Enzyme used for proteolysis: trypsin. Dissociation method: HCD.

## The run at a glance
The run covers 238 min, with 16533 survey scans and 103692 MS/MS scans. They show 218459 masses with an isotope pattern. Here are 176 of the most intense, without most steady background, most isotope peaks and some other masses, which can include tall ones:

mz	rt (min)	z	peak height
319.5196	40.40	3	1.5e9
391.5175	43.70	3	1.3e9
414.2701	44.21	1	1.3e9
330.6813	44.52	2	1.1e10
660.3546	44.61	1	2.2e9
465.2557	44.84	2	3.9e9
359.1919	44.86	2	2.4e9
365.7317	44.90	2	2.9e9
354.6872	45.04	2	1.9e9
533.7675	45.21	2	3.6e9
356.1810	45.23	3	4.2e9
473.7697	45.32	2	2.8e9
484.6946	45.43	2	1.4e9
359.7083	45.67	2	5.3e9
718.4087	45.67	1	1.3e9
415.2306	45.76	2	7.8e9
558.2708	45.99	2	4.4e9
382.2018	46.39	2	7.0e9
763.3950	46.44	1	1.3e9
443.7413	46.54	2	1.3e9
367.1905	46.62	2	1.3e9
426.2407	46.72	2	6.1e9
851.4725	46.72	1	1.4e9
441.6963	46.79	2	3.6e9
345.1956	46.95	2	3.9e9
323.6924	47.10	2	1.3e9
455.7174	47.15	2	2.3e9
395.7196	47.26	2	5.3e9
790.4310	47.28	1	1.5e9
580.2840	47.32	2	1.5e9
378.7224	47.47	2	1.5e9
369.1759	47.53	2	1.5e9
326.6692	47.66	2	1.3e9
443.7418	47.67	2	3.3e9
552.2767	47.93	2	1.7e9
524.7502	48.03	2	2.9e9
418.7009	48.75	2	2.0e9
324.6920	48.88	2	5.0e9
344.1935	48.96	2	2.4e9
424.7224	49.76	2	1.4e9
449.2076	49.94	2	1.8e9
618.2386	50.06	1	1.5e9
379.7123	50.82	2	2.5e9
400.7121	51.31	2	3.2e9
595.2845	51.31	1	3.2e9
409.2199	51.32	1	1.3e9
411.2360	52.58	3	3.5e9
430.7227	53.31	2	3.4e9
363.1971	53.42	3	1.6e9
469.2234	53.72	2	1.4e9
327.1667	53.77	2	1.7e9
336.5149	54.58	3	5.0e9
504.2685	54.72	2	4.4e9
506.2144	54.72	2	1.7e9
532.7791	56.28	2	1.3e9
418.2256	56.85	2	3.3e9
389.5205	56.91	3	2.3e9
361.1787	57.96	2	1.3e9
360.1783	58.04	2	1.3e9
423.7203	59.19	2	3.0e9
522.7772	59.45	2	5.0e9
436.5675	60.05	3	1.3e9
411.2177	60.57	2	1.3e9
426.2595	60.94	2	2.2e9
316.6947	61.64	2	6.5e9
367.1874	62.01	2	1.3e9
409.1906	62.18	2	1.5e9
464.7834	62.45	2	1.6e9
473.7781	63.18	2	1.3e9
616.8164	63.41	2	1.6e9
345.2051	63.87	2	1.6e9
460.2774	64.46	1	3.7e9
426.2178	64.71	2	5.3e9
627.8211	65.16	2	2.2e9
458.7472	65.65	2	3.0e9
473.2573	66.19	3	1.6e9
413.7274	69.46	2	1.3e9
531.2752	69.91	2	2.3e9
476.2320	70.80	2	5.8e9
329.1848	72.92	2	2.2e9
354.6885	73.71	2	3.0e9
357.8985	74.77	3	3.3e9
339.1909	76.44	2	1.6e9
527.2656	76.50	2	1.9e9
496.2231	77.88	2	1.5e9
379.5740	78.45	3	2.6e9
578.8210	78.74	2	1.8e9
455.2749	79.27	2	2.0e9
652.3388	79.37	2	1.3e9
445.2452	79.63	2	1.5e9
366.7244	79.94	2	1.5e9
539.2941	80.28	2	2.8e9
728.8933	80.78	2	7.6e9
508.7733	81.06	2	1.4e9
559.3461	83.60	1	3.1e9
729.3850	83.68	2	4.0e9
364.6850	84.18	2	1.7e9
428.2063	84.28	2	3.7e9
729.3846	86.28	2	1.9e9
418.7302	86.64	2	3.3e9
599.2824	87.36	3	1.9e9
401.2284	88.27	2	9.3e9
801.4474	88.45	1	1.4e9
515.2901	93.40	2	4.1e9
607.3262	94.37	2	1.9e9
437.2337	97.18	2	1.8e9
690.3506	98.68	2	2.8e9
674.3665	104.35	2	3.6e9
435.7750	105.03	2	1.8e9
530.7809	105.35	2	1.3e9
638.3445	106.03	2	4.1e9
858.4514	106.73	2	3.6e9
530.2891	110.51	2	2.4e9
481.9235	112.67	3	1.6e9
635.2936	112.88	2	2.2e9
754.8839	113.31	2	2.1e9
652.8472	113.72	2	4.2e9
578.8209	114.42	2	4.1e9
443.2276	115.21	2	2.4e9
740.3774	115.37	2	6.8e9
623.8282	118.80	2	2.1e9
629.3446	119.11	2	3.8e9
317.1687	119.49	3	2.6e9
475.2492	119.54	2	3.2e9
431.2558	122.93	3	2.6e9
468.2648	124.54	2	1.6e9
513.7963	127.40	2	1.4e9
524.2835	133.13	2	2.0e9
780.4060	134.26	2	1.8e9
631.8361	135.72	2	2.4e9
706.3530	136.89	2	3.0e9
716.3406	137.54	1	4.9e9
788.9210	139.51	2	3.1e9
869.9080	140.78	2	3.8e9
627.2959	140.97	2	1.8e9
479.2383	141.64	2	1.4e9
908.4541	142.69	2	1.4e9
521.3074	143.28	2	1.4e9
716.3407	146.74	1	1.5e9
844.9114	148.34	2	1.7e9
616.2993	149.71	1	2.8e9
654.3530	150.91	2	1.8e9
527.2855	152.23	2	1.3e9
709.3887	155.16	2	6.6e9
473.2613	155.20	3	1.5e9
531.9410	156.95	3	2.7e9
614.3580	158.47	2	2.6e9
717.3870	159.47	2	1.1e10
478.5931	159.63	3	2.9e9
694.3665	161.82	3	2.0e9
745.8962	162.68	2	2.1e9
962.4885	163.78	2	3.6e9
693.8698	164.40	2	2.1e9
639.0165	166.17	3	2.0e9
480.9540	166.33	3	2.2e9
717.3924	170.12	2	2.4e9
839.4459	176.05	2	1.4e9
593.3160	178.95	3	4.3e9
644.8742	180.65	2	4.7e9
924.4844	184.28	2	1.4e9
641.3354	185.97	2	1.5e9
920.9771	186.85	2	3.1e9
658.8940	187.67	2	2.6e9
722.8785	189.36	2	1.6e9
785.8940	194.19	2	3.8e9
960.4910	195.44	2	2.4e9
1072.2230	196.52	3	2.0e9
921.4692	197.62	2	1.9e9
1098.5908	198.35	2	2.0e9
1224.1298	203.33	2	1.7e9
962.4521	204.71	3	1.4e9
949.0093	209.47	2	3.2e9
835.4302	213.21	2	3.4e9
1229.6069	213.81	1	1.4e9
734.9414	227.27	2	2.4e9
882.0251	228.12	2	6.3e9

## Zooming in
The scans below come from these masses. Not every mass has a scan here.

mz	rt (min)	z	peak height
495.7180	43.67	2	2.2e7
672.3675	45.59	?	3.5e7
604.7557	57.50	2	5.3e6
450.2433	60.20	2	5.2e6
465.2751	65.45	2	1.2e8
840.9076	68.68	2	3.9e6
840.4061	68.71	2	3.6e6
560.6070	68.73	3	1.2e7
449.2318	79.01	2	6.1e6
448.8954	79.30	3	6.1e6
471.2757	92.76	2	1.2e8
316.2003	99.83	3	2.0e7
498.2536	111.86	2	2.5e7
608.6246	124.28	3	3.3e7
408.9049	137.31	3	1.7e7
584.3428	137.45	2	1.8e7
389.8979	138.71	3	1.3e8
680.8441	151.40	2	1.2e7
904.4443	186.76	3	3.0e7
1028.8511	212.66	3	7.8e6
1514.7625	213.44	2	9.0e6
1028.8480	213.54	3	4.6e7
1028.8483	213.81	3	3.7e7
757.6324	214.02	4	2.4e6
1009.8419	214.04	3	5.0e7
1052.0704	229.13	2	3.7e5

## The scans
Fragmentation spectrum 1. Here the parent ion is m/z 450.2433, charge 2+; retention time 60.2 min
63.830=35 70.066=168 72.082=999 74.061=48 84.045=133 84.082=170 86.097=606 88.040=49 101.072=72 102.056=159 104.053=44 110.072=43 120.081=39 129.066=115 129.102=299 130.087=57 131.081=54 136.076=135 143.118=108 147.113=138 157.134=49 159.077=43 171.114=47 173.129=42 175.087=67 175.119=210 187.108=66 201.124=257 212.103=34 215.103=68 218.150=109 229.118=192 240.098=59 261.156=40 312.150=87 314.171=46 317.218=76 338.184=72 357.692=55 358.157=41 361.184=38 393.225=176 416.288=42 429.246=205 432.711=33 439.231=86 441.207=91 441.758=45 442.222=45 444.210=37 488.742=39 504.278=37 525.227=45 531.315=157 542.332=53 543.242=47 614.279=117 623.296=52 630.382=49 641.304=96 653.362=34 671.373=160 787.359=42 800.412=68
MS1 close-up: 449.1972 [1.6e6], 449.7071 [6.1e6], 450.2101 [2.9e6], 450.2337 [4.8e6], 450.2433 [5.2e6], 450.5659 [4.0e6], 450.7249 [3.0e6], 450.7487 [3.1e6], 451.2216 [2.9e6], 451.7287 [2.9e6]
Peak labels: 70.07 -> imm(P), 72.08 -> imm(V), 84.05 -> imm(E-H2O), 84.08 -> imm(K-NH3), 86.10 -> imm(L/I), 101.07 -> AG-CO internal, 102.06 -> imm(E), 129.07 -> AG internal, 129.10 -> y1-H2O, 130.09 -> y1-NH3, 147.11 -> y1, 187.11 -> y2-NH3, 201.12 -> a2, 229.12 -> b2, 261.16 -> y3, 358.16 -> b3, 429.25 -> y5, 542.33 -> y6, 653.36 -> y7-H2O, 671.37 -> y7, 800.41 -> y8
Best match: VEELPAGGK
How sure: moderate
Also possible: n/a

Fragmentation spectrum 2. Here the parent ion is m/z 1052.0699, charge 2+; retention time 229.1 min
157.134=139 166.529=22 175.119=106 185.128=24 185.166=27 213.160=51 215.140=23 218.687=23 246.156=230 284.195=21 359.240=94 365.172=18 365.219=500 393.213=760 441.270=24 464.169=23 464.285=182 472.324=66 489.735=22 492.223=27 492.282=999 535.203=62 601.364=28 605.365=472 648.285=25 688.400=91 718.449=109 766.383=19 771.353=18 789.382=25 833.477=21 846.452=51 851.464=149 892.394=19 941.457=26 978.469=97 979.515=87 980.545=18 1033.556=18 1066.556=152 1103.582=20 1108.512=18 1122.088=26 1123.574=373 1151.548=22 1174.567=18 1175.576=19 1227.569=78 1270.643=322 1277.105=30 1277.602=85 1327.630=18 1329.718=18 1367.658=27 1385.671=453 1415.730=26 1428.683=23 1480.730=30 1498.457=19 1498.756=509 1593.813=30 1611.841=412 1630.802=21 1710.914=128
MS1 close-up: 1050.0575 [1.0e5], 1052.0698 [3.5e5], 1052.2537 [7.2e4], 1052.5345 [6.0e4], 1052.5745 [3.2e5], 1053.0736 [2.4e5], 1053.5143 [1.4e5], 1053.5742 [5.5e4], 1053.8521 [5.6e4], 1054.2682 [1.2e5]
Peak labels: 157.13 -> AI-CO internal, 175.12 -> y1, 185.13 -> AI internal, 185.17 -> IV-CO internal, 213.16 -> IV internal, 246.16 -> y2, 284.20 -> AIV internal, 359.24 -> y3, 365.22 -> a4, 393.21 -> b4, 441.27 -> VILD internal, 464.29 -> a5, 472.32 -> y4, 492.28 -> b5, 601.36 -> y5, 605.37 -> b6, 688.40 -> y6, 718.45 -> b7, 833.48 -> b8, 851.46 -> y7, 979.52 -> y8, 980.55 -> b9, 1066.56 -> y9, 1123.57 -> y10, 1270.64 -> y11, 1367.66 -> y12-H2O, 1385.67 -> y12, 1415.73 -> b13, 1498.76 -> y13, 1611.84 -> y14, 1710.91 -> y15
Best match: [-17.0265]-QPAIVILDFGSQYSELIAR
How sure: strong
Also possible: n/a

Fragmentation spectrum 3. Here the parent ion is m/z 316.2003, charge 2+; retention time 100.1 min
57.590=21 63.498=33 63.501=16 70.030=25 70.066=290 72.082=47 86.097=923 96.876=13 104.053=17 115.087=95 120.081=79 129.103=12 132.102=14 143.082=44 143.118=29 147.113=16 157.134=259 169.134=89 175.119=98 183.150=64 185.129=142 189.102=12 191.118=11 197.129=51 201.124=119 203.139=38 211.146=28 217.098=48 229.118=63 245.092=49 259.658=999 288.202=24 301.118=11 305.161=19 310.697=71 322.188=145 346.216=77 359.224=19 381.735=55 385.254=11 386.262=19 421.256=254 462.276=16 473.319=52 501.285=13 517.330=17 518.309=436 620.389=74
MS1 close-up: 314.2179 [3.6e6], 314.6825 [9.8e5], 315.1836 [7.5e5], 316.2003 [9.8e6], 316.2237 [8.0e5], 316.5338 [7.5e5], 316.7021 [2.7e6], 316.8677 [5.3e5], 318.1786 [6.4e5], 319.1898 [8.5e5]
Peak labels: no assignments
Best match: unassigned

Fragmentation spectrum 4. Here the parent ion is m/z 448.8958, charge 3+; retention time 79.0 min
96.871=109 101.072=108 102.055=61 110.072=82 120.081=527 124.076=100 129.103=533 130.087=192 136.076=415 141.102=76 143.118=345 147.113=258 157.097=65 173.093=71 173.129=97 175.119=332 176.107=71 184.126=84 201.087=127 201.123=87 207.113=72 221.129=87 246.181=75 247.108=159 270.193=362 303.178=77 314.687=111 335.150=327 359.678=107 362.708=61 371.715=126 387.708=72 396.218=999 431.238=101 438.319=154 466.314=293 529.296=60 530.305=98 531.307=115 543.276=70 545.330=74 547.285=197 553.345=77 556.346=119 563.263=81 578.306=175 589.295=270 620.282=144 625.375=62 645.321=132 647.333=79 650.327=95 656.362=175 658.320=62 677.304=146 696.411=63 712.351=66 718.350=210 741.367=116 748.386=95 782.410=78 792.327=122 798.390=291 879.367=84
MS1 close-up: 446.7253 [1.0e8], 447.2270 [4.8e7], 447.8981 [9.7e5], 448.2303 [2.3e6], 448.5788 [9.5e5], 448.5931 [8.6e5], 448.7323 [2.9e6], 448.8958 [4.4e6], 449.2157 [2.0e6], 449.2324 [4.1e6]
Peak labels: 175.12 -> y1, 184.13 -> b3(2+), 270.19 -> b2, 335.15 -> y2, 438.32 -> a4, 466.31 -> b4, 553.35 -> b5, 563.26 -> y4, 620.28 -> y5, 677.30 -> y6, 782.41 -> b8, 792.33 -> y7, 879.37 -> y8
Best match: RIPVSN[+0.9840]GGIDC[+57.0215]R
How sure: very strong
Also possible: n/a

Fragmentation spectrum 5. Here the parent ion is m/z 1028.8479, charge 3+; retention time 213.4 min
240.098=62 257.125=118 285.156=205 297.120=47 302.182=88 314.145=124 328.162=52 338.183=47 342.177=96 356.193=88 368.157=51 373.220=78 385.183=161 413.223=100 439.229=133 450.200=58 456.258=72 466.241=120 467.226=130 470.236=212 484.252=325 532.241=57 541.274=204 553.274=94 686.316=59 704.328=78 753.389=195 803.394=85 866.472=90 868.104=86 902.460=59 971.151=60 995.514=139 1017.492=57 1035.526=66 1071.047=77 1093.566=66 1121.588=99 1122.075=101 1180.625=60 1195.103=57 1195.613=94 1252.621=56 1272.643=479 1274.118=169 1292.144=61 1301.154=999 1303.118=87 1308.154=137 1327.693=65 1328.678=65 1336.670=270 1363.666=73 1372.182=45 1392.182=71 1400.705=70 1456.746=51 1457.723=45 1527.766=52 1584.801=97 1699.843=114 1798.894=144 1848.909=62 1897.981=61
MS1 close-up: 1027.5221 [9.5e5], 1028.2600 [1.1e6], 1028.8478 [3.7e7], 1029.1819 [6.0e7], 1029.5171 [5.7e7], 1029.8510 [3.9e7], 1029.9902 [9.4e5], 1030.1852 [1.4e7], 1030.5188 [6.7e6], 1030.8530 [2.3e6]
Peak labels: 257.13 -> QQ internal, 285.16 -> b3, 314.15 -> GQQ internal, 328.16 -> QQA internal, 338.18 -> y2, 385.18 -> GQQA internal, 456.26 -> a5, 466.24 -> y3, 467.23 -> b5-NH3, 484.25 -> b5, 532.24 -> PDFTA internal, 553.27 -> y4, 753.39 -> y6, 866.47 -> y7, 995.51 -> y8, 1035.53 -> y17(2+), 1071.05 -> y18(2+), 1180.63 -> y9, 1195.10 -> y20(2+), 1195.61 -> y20(2+)+i, 1252.62 -> y21(2+), 1292.14 -> y22-H2O(2+), 1301.15 -> y22(2+), 1327.69 -> y10, 1336.67 -> y23(2+), 1392.18 -> y24-NH3(2+), 1400.71 -> y24(2+), 1456.75 -> y11, 1584.80 -> y12, 1699.84 -> y13, 1798.89 -> y14, 1897.98 -> y15
Best match: VGQQAPDFTATAVVDQEFK[+57.0215]EISLSQYR
How sure: strong
Also possible: n/a

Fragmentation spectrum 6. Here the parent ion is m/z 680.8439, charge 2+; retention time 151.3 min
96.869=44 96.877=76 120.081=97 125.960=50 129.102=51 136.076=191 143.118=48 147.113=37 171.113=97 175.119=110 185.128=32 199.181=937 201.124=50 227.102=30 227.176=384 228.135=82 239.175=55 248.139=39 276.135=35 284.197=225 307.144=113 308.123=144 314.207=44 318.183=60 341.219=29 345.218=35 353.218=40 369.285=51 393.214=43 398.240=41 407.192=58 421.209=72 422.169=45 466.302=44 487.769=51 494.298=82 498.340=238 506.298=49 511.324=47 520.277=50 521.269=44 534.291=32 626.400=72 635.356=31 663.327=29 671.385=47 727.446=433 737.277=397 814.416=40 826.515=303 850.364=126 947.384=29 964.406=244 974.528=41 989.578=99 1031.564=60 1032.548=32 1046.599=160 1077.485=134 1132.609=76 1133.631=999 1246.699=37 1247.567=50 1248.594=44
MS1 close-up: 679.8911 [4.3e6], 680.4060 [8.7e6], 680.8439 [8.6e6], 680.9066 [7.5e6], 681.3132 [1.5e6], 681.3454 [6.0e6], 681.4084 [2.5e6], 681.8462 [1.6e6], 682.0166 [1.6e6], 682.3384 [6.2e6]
Peak labels: 129.10 -> y1-H2O, 143.12 -> a2, 147.11 -> y1, 171.11 -> b2, 284.20 -> b3, 307.14 -> y2, 341.22 -> LLN internal, 398.24 -> GLLN internal, 422.17 -> y3, 494.30 -> b5-NH3, 511.32 -> b5, 737.28 -> y6, 850.36 -> y7, 947.38 -> y8-NH3, 964.41 -> y8, 1077.49 -> y9
Best match: IGLLNIGEEDC[+57.0215]K
How sure: very strong
Also possible: n/a
Another precursor seems to contribute: IISGYVTQPLLR/2 at m/z 680.41, with 175.12 -> y1, 227.18 -> b2, 314.21 -> b3, 498.34 -> y4, 534.29 -> b5, 626.40 -> y5, 727.45 -> y6, 826.52 -> y7, 989.58 -> y8, 1046.60 -> y9, 1133.63 -> y10

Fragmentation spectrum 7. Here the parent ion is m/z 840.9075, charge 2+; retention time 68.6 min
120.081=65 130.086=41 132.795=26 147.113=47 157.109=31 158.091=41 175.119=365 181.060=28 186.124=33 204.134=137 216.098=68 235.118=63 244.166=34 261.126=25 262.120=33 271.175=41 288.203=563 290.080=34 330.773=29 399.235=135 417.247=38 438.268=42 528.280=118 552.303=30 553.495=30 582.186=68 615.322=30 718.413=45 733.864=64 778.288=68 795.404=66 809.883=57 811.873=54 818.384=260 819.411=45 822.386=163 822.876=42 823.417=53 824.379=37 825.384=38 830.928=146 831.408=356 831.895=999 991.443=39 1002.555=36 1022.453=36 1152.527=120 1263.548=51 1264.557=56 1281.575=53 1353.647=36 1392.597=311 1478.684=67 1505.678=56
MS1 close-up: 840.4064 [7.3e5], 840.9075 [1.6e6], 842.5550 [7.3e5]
Peak labels: 157.11 -> y1-H2O, 158.09 -> y1-NH3, 175.12 -> y1, 271.18 -> y2-NH3, 288.20 -> y2, 399.24 -> b3, 417.25 -> y3, 528.28 -> b4, 615.32 -> b5, 831.41 -> prec-H2O(2+), 831.90 -> prec-NH3(2+), 1152.53 -> y10, 1263.55 -> b11, 1264.56 -> y11-NH3, 1281.58 -> y11, 1392.60 -> b12, 1505.68 -> b13
Best match: RLEESTATTC[+57.0215]NEIR picked at isotope +1
How sure: moderate
Also possible: n/a

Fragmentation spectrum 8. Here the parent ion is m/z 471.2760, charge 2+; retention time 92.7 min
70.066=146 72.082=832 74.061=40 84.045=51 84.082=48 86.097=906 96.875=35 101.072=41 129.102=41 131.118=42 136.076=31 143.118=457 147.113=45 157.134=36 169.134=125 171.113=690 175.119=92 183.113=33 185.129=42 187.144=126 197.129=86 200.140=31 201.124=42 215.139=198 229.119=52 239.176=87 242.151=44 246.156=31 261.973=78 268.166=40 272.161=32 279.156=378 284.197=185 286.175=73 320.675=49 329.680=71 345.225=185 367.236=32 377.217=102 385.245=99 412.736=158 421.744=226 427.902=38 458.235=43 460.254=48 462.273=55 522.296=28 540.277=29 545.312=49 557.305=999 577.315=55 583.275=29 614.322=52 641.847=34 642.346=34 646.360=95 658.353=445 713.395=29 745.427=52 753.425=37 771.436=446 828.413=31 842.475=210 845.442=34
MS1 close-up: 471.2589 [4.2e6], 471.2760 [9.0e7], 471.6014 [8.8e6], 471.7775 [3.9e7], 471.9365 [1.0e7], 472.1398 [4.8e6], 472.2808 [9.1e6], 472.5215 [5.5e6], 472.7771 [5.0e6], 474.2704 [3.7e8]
Peak labels: 70.07 -> imm(P), 72.08 -> imm(V), 74.06 -> imm(T), 86.10 -> imm(L/I), 143.12 -> a2, 157.13 -> AL-CO internal, 171.11 -> b2, 175.12 -> y1, 185.13 -> AL internal, 187.14 -> LT-CO internal, 197.13 -> LT-H2O internal, 215.14 -> LT internal, 268.17 -> ALT-H2O internal, 279.16 -> y5(2+), 284.20 -> b3, 286.18 -> ALT internal, 320.68 -> y6-H2O(2+), 329.68 -> y6(2+), 345.23 -> y3, 367.24 -> b4-H2O, 377.22 -> y7-H2O(2+), 385.25 -> b4, 412.74 -> y8-H2O(2+), 421.74 -> y8(2+), 460.25 -> y4, 462.27 -> prec-H2O(2+), 540.28 -> y5-NH3, 557.31 -> y5, 658.35 -> y6, 753.43 -> y7-H2O, 771.44 -> y7, 842.48 -> y8
Best match: VALTPDAVR
How sure: very strong
Also possible: n/a

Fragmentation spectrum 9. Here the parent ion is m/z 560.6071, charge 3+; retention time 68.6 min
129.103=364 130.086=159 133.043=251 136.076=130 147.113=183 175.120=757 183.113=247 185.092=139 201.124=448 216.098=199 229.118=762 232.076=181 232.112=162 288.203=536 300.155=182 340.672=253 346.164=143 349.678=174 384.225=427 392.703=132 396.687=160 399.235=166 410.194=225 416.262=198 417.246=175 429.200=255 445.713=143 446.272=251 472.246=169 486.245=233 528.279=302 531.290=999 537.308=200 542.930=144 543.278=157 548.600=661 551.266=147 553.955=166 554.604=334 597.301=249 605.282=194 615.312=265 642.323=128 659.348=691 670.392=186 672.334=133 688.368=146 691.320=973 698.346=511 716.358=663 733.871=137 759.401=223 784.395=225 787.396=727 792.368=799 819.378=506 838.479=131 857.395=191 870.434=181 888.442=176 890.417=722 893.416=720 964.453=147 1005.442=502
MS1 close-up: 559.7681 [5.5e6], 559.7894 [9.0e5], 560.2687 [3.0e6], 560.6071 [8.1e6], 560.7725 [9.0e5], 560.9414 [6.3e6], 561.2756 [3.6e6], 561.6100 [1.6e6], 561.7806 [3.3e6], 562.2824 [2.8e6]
Peak labels: 133.04 -> imm(C(cam)), 175.12 -> y1, 288.20 -> y2, 346.16 -> y5(2+), 349.68 -> b6-H2O(2+), 396.69 -> y6(2+), 399.24 -> b3, 417.25 -> y3, 486.25 -> b9-H2O(2+), 528.28 -> b4, 531.29 -> y4, 554.60 -> prec-H2O(3+), 597.30 -> b5-H2O, 615.31 -> b5, 688.37 -> a6, 691.32 -> y5, 698.35 -> b6-H2O, 716.36 -> b6, 759.40 -> a7, 787.40 -> b7, 792.37 -> y6, 870.43 -> b8-H2O, 888.44 -> b8, 893.42 -> y7, 964.45 -> y8
Best match: RLEESTATTC[+57.0215]NEIR
How sure: very strong
Also possible: n/a
Another precursor seems to contribute: LDAC[+57.0215]QDQIR/2 at m/z 559.77, with 229.12 -> b2, 300.16 -> b3, 416.26 -> y3, 659.35 -> y5, 819.38 -> y6, 890.42 -> y7, 1005.44 -> y8

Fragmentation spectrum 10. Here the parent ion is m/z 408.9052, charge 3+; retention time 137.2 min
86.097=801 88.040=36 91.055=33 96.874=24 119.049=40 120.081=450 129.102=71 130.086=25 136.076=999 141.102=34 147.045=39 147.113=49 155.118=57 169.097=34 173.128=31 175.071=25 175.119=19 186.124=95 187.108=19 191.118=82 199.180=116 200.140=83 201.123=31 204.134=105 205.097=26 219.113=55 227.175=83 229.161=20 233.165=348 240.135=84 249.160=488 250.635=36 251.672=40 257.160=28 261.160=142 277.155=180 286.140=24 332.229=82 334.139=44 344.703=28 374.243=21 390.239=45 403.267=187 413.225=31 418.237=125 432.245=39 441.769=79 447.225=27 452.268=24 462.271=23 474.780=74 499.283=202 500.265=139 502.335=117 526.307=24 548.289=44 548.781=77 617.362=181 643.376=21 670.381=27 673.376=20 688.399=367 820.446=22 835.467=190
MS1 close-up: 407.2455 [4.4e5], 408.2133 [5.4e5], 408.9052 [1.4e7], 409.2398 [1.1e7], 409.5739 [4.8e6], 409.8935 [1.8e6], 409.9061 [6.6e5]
Peak labels: 86.10 -> imm(L/I), 88.04 -> imm(D), 120.08 -> imm(F), 129.10 -> y1-H2O, 130.09 -> y1-NH3, 136.08 -> imm(Y), 147.11 -> y1, 191.12 -> FA-CO internal, 199.18 -> LL-CO internal, 219.11 -> FA internal, 227.18 -> LL internal, 233.17 -> LF-CO internal, 249.16 -> a2, 251.67 -> y4(2+), 257.16 -> AK[+57.0215] internal, 261.16 -> LF internal, 277.16 -> b2, 286.14 -> ADV internal, 332.23 -> y2, 334.14 -> FAD internal, 344.70 -> y6(2+), 374.24 -> LLF internal, 390.24 -> b3, 403.27 -> y3, 418.24 -> y7(2+), 447.23 -> LFAD internal, 474.78 -> y8(2+), 502.34 -> y4, 617.36 -> y5, 688.40 -> y6, 835.47 -> y7
Best match: YLLFADVAK[+57.0215]K
How sure: weak
Also possible: YLLFADVAKK[+57.0215] (very weak)

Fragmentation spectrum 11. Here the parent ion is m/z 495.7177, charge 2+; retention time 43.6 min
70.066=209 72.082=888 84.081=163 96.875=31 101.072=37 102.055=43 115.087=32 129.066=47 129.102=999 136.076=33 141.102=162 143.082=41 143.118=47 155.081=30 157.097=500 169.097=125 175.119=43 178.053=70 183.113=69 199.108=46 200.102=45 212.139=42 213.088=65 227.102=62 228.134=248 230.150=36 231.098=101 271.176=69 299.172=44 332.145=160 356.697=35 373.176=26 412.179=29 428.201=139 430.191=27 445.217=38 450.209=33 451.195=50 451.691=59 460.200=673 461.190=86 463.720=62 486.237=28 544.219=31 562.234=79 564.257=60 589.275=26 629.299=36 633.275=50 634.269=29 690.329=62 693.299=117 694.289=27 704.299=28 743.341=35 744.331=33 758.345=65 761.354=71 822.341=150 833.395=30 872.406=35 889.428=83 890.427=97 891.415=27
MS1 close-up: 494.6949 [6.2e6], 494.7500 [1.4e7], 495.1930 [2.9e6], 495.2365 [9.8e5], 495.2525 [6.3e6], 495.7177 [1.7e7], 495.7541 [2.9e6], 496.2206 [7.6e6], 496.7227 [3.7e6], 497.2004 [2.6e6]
Peak labels: 70.07 -> imm(P), 101.07 -> imm(Q), 102.06 -> imm(E), 141.10 -> a2, 169.10 -> b2, 175.12 -> y1, 428.20 -> y7-CH4SO(2+), 450.21 -> y3, 451.20 -> y7-H2O(2+), 451.69 -> y7-NH3(2+), 460.20 -> y7(2+), 463.72 -> prec-CH4SO(2+), 564.26 -> y4, 629.30 -> y5-CH4SO, 693.30 -> y5, 758.35 -> y6-CH4SO, 822.34 -> y6
Best match: APEENM[+15.9949]QR
How sure: very strong
Also possible: n/a

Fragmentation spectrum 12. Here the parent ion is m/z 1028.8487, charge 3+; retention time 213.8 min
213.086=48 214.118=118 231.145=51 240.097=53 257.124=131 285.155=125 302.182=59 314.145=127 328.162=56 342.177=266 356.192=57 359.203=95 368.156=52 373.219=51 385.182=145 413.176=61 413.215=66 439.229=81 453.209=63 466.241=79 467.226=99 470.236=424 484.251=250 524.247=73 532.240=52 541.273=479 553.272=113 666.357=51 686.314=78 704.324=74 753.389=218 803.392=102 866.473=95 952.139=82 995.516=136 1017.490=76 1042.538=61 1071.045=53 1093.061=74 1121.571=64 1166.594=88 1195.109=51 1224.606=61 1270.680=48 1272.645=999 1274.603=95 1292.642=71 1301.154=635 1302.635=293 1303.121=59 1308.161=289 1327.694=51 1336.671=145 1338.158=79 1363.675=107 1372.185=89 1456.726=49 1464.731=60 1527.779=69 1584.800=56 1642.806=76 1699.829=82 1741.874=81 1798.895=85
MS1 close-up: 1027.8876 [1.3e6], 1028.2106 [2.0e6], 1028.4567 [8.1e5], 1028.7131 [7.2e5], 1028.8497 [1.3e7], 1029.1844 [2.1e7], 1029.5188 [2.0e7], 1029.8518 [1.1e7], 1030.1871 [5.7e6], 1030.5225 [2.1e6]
The same precursor as scan 5 and at about the same time. A modification may sit on another residue here, which would move the fragments between the two sites. Recurring here: scan 5's y3, y4, y6, y7 and y8.
Peak labels: 213.09 -> PD internal, 214.12 -> b2, 257.12 -> QQ internal, 314.15 -> GQQ internal, 328.16 -> QQA internal, 342.18 -> b3, 385.18 -> GQQA internal, 453.21 -> b4-NH3, 466.24 -> y3, 470.24 -> b4, 524.25 -> b5-NH3, 532.24 -> PDFTA internal, 541.27 -> b5, 553.27 -> y4, 666.36 -> y5, 753.39 -> y6, 866.47 -> y7, 995.52 -> y8, 1042.54 -> y18(2+), 1093.06 -> y19(2+), 1270.68 -> y10, 1272.65 -> y22(2+), 1301.15 -> b24-H2O(2+), 1308.16 -> y23(2+), 1363.68 -> y24-NH3(2+), 1372.19 -> y24(2+), 1464.73 -> y26(2+), 1527.78 -> y12, 1642.81 -> y13, 1741.87 -> y14
Best match: [+57.0215]-VGQQAPDFTATAVVDQEFKEISLSQYR
How sure: strong
Also possible: n/a

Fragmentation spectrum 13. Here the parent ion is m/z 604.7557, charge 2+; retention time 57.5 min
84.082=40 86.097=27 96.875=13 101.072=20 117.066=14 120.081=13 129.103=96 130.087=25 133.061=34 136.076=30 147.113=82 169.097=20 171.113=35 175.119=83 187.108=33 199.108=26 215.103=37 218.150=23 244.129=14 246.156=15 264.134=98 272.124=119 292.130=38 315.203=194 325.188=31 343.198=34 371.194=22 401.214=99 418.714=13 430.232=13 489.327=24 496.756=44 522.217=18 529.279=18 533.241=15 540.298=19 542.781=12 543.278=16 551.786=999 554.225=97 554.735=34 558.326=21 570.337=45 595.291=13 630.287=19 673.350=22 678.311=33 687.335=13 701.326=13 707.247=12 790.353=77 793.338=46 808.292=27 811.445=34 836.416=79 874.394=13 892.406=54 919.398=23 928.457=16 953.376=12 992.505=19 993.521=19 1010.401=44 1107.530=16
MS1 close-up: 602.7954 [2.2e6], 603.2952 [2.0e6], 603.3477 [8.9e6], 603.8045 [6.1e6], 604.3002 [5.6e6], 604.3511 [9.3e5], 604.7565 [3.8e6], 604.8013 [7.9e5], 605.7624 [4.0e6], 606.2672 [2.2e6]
Peak labels: 136.08 -> imm(Y), 171.11 -> a2, 175.12 -> y1, 199.11 -> b2, 401.21 -> y3, 554.23 -> y9(2+), 630.29 -> y5, 793.34 -> y6, 808.29 -> b7, 953.38 -> y7, 1010.40 -> y8
Best match: TPGC[+57.0215]YNDPER
How sure: very strong
Also possible: n/a

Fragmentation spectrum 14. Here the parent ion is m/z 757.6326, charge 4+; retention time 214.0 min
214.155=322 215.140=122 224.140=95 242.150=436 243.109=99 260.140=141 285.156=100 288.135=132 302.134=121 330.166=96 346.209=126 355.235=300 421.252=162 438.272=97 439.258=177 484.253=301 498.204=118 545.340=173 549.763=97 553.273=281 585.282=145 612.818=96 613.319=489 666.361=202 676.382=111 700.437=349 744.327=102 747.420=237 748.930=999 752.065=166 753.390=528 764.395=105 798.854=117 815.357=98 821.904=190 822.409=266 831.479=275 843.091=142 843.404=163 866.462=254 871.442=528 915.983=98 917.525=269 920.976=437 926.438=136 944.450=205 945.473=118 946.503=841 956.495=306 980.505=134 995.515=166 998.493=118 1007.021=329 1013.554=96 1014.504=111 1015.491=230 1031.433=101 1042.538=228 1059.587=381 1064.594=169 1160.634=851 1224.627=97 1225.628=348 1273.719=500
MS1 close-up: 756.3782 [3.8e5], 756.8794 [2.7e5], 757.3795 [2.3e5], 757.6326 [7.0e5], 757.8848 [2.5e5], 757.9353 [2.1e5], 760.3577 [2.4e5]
Compared with scan 5, this peptide measures about 57.02 Da lighter. Shared peaks include scan 5's b3, b5, y4, y6 and y8. Shifted by that mass, divided by the ion's charge: scan 5's y17(2+) to 1007.02, y18(2+) to 1042.54.
Peak labels: 285.16 -> b3, 330.17 -> EIS internal, 484.25 -> b5, 553.27 -> y4, 666.36 -> y5, 753.39 -> y6, 764.40 -> y12(2+), 821.90 -> y13(2+), 822.41 -> y13(2+)+i, 843.40 -> b8, 871.44 -> y14(2+), 920.98 -> y15(2+), 926.44 -> b9-H2O, 944.45 -> b9, 956.50 -> y16(2+), 995.52 -> y8, 1007.02 -> y17(2+), 1015.49 -> b10, 1042.54 -> y18(2+)
Best match: VGQQAPDFTATAVVDQEFKEISLSQYR
How sure: very strong
Also possible: n/a

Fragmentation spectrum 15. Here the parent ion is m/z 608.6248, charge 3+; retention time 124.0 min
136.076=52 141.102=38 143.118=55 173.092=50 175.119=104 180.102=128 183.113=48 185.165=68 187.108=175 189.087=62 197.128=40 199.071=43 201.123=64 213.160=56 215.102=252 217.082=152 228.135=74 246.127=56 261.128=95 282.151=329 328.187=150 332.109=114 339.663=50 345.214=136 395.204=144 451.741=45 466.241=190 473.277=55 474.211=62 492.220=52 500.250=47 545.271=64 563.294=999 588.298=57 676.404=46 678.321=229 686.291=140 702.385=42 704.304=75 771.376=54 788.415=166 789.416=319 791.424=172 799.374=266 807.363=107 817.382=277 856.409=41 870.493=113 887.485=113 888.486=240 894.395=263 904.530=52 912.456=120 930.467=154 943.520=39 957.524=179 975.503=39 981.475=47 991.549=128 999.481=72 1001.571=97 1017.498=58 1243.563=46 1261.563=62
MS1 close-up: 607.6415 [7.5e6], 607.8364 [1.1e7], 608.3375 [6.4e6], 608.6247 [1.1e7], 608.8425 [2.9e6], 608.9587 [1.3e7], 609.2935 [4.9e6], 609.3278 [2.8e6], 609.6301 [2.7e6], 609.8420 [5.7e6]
Peak labels: 136.08 -> imm(Y), 173.09 -> a2, 175.12 -> y1, 183.11 -> LS-H2O internal, 189.09 -> SE-CO internal, 199.07 -> SE-H2O internal, 201.12 -> LS internal, 217.08 -> SE internal, 282.15 -> y5(2+), 332.11 -> SED internal, 339.66 -> y6(2+), 395.20 -> y3, 466.24 -> y4, 474.21 -> b5-H2O, 492.22 -> b5, 500.25 -> b10-H2O(2+), 563.29 -> y5, 678.32 -> y6, 686.29 -> b7-H2O, 704.30 -> b7, 799.37 -> b8-H2O, 807.36 -> y7, 817.38 -> b8, 894.40 -> y8, 912.46 -> b9-H2O, 930.47 -> b9, 999.48 -> b10-H2O, 1017.50 -> b10, 1243.56 -> b12-H2O, 1261.56 -> b12
Best match: EAGPHPDILSEDPAGYR
How sure: very strong
Also possible: n/a

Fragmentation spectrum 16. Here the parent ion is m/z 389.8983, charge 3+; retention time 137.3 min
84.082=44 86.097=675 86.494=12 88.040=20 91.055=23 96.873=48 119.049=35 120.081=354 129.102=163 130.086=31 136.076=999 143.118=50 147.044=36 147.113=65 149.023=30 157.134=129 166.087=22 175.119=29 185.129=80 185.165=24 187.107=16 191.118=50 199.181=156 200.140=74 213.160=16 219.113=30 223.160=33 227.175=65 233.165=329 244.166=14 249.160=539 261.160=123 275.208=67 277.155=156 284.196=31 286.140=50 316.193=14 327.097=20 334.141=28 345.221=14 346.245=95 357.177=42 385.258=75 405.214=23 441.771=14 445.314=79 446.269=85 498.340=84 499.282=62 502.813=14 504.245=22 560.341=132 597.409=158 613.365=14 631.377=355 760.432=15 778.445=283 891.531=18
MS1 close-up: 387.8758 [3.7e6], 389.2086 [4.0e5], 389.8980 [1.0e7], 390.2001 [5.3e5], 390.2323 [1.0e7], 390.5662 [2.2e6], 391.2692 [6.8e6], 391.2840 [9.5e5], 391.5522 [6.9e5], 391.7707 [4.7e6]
Peak labels: 84.08 -> imm(K-NH3), 86.10 -> imm(L/I), 88.04 -> imm(D), 120.08 -> imm(F), 129.10 -> y1-H2O, 130.09 -> y1-NH3, 136.08 -> imm(Y), 147.11 -> y1, 191.12 -> FA-CO internal, 199.18 -> LL-CO internal, 200.14 -> AK internal, 219.11 -> FA internal, 223.16 -> y4(2+), 227.18 -> LL internal, 233.17 -> LF-CO internal, 249.16 -> a2, 261.16 -> LF internal, 275.21 -> y2, 277.16 -> b2, 286.14 -> ADV internal, 316.19 -> y6(2+), 334.14 -> FAD internal, 346.25 -> y3, 357.18 -> ADVA internal, 445.31 -> y4, 446.27 -> y8(2+), 502.81 -> y9(2+), 560.34 -> y5, 613.37 -> y6-H2O, 631.38 -> y6, 760.43 -> y7-H2O, 778.45 -> y7, 891.53 -> y8
Best match: YLLFADVAKK
How sure: very strong
Also possible: n/a

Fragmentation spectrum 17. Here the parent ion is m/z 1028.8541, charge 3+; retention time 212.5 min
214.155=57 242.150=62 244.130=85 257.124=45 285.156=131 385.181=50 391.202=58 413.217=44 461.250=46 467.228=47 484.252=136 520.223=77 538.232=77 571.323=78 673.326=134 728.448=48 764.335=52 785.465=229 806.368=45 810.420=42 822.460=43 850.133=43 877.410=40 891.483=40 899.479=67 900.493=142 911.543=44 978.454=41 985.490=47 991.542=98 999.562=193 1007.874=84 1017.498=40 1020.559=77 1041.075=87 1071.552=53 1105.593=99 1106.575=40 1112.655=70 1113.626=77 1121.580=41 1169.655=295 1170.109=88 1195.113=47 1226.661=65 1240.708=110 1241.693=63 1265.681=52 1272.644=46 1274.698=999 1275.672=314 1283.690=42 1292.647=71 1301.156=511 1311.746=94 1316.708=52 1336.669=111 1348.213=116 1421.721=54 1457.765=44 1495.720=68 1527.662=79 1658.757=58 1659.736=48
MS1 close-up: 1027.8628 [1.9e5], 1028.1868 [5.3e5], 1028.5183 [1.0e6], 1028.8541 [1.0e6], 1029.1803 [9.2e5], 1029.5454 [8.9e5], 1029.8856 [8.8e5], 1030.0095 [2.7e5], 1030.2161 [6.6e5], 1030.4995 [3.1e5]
Peak labels: 285.16 -> b3, 413.22 -> b4, 467.23 -> b5-NH3, 484.25 -> b5, 1121.58 -> y19(2+), 1195.11 -> y20(2+), 1292.65 -> y22-NH3(2+), 1301.16 -> y22(2+), 1336.67 -> y23(2+)
Best match: VGQQAPDFTATAVVDQEFK[+57.0215]EISLSQYR
How sure: very weak
Also possible: VGQQAPDFTATAVVDQE[+57.0215]FKEISLSQYR (very weak); VGQQAPDFTATAVVD[+57.0215]QEFKEISLSQYR (very weak)

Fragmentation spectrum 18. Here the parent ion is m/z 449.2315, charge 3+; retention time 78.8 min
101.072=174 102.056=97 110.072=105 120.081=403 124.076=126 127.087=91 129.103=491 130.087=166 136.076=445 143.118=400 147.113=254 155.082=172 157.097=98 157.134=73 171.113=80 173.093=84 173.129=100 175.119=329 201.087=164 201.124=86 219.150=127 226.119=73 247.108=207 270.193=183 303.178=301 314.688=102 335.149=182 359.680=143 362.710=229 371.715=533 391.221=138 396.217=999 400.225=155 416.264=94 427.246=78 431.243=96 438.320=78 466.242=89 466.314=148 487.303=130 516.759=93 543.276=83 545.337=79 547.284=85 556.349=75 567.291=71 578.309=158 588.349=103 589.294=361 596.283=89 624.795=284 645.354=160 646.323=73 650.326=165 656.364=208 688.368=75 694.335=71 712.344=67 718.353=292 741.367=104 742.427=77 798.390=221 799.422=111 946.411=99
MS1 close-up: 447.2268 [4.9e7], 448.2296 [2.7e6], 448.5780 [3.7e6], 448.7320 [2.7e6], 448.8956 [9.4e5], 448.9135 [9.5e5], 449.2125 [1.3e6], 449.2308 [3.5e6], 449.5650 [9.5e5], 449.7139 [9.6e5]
Peak labels: 127.09 -> b2-NH3(2+), 175.12 -> y1, 270.19 -> b2, 335.15 -> y2, 438.32 -> a4, 466.31 -> b4
Best match: RIPVSN[+0.9840]GGIDC[+57.0215]R picked at isotope +1
How sure: weak
Also possible: RIPVSNGGIDC[+57.0215]R picked at isotope +2 (very weak)

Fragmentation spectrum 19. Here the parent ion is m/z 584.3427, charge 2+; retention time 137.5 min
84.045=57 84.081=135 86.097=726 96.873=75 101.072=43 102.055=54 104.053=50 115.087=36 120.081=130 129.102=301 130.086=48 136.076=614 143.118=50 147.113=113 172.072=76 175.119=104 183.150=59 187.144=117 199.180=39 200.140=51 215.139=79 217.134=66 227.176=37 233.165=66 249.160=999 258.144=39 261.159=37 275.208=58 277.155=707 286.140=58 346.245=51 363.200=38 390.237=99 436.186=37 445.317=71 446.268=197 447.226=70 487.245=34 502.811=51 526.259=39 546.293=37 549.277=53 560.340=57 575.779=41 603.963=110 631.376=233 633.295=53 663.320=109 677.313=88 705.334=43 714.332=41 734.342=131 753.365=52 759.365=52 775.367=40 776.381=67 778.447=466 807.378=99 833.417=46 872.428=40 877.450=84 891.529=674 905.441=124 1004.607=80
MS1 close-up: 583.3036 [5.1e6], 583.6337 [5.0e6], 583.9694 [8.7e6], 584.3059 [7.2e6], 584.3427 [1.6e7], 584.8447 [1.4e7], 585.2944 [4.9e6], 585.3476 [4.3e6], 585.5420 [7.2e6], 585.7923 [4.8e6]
Same neutral mass as scan 16, in a different charge state and at about the same time. The peaks in common include that scan's y3, y4, y5, y6, y7, y8, y8(2+) and y9(2+).
Peak labels: 84.08 -> imm(K-NH3), 86.10 -> imm(L/I), 120.08 -> imm(F), 129.10 -> y1-H2O, 130.09 -> y1-NH3, 136.08 -> imm(Y), 147.11 -> y1, 199.18 -> LL-CO internal, 200.14 -> AK internal, 227.18 -> LL internal, 233.17 -> LF-CO internal, 249.16 -> a2, 261.16 -> LF internal, 275.21 -> y2, 277.16 -> b2, 286.14 -> ADV internal, 346.25 -> y3, 390.24 -> b3, 445.32 -> y4, 446.27 -> y8(2+), 447.23 -> LFAD internal, 502.81 -> y9(2+), 560.34 -> y5, 631.38 -> y6, 778.45 -> y7, 891.53 -> y8, 1004.61 -> y9
Best match: YLLFADVAKK
How sure: very strong
Also possible: n/a

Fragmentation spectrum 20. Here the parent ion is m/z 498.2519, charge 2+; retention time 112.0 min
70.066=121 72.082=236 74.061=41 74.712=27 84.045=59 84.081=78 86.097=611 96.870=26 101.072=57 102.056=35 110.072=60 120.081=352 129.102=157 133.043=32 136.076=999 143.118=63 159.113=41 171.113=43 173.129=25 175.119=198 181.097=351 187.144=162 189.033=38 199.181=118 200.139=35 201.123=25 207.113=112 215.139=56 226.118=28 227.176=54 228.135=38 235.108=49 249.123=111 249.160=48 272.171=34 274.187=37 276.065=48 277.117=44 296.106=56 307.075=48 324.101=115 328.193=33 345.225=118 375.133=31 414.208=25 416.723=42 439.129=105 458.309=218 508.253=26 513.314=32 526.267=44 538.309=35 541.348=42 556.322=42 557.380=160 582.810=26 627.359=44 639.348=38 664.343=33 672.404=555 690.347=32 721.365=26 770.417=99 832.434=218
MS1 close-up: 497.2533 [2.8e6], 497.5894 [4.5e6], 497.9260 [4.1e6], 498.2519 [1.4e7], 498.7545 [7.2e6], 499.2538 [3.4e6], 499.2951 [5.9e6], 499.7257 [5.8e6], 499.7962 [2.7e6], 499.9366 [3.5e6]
Peak labels: 72.08 -> imm(V), 86.10 -> imm(L/I), 133.04 -> imm(C(cam)), 136.08 -> imm(Y), 143.12 -> AV-CO internal, 171.11 -> AV internal, 175.12 -> y1, 274.19 -> y2, 276.07 -> C[+57.0215]D internal, 296.11 -> a2, 324.10 -> b2, 345.23 -> y3, 375.13 -> C[+57.0215]DV internal, 416.72 -> y7(2+), 439.13 -> b3, 458.31 -> y4, 557.38 -> y5, 672.40 -> y6, 832.43 -> y7
Best match: YC[+57.0215]DVLAVR
How sure: very strong
Also possible: n/a

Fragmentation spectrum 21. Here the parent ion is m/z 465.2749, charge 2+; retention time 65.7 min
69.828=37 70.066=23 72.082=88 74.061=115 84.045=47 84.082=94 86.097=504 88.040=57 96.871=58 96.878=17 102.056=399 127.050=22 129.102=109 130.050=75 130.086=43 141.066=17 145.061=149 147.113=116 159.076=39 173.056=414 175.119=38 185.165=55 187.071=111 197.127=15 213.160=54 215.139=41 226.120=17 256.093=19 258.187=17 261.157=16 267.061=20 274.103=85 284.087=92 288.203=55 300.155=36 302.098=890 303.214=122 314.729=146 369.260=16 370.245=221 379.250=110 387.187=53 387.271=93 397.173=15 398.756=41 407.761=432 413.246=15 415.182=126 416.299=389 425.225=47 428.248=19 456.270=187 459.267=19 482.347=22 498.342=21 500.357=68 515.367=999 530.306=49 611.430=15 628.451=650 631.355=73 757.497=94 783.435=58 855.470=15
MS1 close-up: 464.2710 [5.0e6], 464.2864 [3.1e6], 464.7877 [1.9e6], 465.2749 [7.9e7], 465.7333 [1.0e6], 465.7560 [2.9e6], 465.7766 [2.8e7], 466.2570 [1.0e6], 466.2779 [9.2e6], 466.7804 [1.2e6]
Peak labels: 72.08 -> imm(V), 84.05 -> imm(E-H2O), 84.08 -> imm(K-NH3), 86.10 -> imm(L/I), 88.04 -> a1, 102.06 -> imm(E), 129.10 -> y1-H2O, 130.09 -> y1-NH3, 145.06 -> a2, 147.11 -> y1, 173.06 -> b2, 185.17 -> IV-CO internal, 213.16 -> IV internal, 258.19 -> y4(2+), 274.10 -> a3, 284.09 -> b3-H2O, 302.10 -> b3, 303.21 -> y2, 314.73 -> y5(2+), 369.26 -> VIR internal, 370.25 -> y6-H2O(2+), 379.25 -> y6(2+), 387.19 -> a4, 397.17 -> b4-H2O, 398.76 -> y7-H2O(2+), 407.76 -> y7(2+), 415.18 -> b4, 416.30 -> y3, 456.27 -> prec-H2O(2+), 482.35 -> IVIR internal, 498.34 -> y4-NH3, 515.37 -> y4, 611.43 -> y5-NH3, 628.45 -> y5, 757.50 -> y6, 783.44 -> b7
Best match: DGEIVIRK
How sure: moderate
Also possible: n/a
Another precursor seems to contribute: ADLTAQGVR/2 at m/z 465.76, with 175.12 -> y1, 187.07 -> b2, 300.16 -> b3, 459.27 -> y4, 530.31 -> y5, 631.36 -> y6

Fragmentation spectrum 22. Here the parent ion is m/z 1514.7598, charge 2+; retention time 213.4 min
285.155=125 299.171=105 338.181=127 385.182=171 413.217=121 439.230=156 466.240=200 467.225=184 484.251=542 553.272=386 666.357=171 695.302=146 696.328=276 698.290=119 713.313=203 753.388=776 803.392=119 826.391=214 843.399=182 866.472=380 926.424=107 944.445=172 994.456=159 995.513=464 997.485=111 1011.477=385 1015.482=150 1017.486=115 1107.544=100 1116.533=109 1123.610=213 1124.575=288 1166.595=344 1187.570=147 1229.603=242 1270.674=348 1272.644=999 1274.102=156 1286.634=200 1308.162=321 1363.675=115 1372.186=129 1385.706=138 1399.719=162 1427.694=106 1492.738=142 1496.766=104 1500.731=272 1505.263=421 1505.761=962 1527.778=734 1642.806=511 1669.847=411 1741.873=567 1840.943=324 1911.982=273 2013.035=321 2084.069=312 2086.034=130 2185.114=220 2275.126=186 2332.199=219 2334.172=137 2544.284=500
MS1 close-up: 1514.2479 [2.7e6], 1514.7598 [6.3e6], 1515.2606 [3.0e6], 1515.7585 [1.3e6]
Peak labels: 285.16 -> b3, 338.18 -> y2, 385.18 -> GQQA internal, 413.22 -> b4, 466.24 -> y3, 467.23 -> b5-NH3, 484.25 -> b5, 553.27 -> y4, 666.36 -> y5, 696.33 -> b7, 753.39 -> y6, 843.40 -> b8, 866.47 -> y7, 944.45 -> b9, 995.51 -> y8, 1015.48 -> b10, 1116.53 -> b11, 1123.61 -> y9, 1166.60 -> y20(2+), 1187.57 -> b12, 1229.60 -> b23-NH3(2+), 1270.67 -> y10, 1272.64 -> y22(2+), 1286.63 -> b13, 1308.16 -> y23(2+), 1363.68 -> y24-NH3(2+), 1372.19 -> y24(2+), 1385.71 -> b14, 1399.72 -> y11, 1427.69 -> y25-NH3(2+), 1500.73 -> b15, 1505.26 -> prec-H2O(2+), 1505.76 -> prec-H2O(2+)+i, 1527.78 -> y12, 1642.81 -> y13, 1741.87 -> y14, 1840.94 -> y15, 1911.98 -> y16, 2013.04 -> y17, 2084.07 -> y18, 2185.11 -> y19, 2275.13 -> b21, 2332.20 -> y20
Best match: VGQQAPDFTATAVVDQEFKEISLSQYR picked at isotope +1
How sure: very strong
Also possible: n/a

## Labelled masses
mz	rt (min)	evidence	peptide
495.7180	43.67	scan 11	APEENM[+15.9949]QR
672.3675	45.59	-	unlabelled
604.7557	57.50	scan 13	TPGC[+57.0215]YNDPER
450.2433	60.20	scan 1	VEELPAGGK (uncertain)
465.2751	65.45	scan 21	DGEIVIRK (uncertain)
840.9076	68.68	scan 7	RLEESTATTC[+57.0215]NEIR picked at isotope +1 (uncertain)
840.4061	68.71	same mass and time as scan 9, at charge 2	RLEESTATTC[+57.0215]NEIR
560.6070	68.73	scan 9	RLEESTATTC[+57.0215]NEIR
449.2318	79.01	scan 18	RIPVSN[+0.9840]GGIDC[+57.0215]R picked at isotope +1 (only a guess)
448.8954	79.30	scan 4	RIPVSN[+0.9840]GGIDC[+57.0215]R
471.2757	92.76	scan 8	VALTPDAVR
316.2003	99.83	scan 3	unlabelled
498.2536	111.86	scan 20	YC[+57.0215]DVLAVR
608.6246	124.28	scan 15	EAGPHPDILSEDPAGYR
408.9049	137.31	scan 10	YLLFADVAK[+57.0215]K (uncertain)
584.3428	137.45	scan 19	YLLFADVAKK
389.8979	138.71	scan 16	YLLFADVAKK
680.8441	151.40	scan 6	IGLLNIGEEDC[+57.0215]K
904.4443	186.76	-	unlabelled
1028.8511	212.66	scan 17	VGQQAPDFTATAVVDQEFK[+57.0215]EISLSQYR (only a guess)
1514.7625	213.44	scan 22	VGQQAPDFTATAVVDQEFKEISLSQYR picked at isotope +1
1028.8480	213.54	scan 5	VGQQAPDFTATAVVDQEFK[+57.0215]EISLSQYR
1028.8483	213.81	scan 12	[+57.0215]-VGQQAPDFTATAVVDQEFKEISLSQYR
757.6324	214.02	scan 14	VGQQAPDFTATAVVDQEFKEISLSQYR
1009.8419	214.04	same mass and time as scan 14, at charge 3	VGQQAPDFTATAVVDQEFKEISLSQYR
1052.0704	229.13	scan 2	[-17.0265]-QPAIVILDFGSQYSELIAR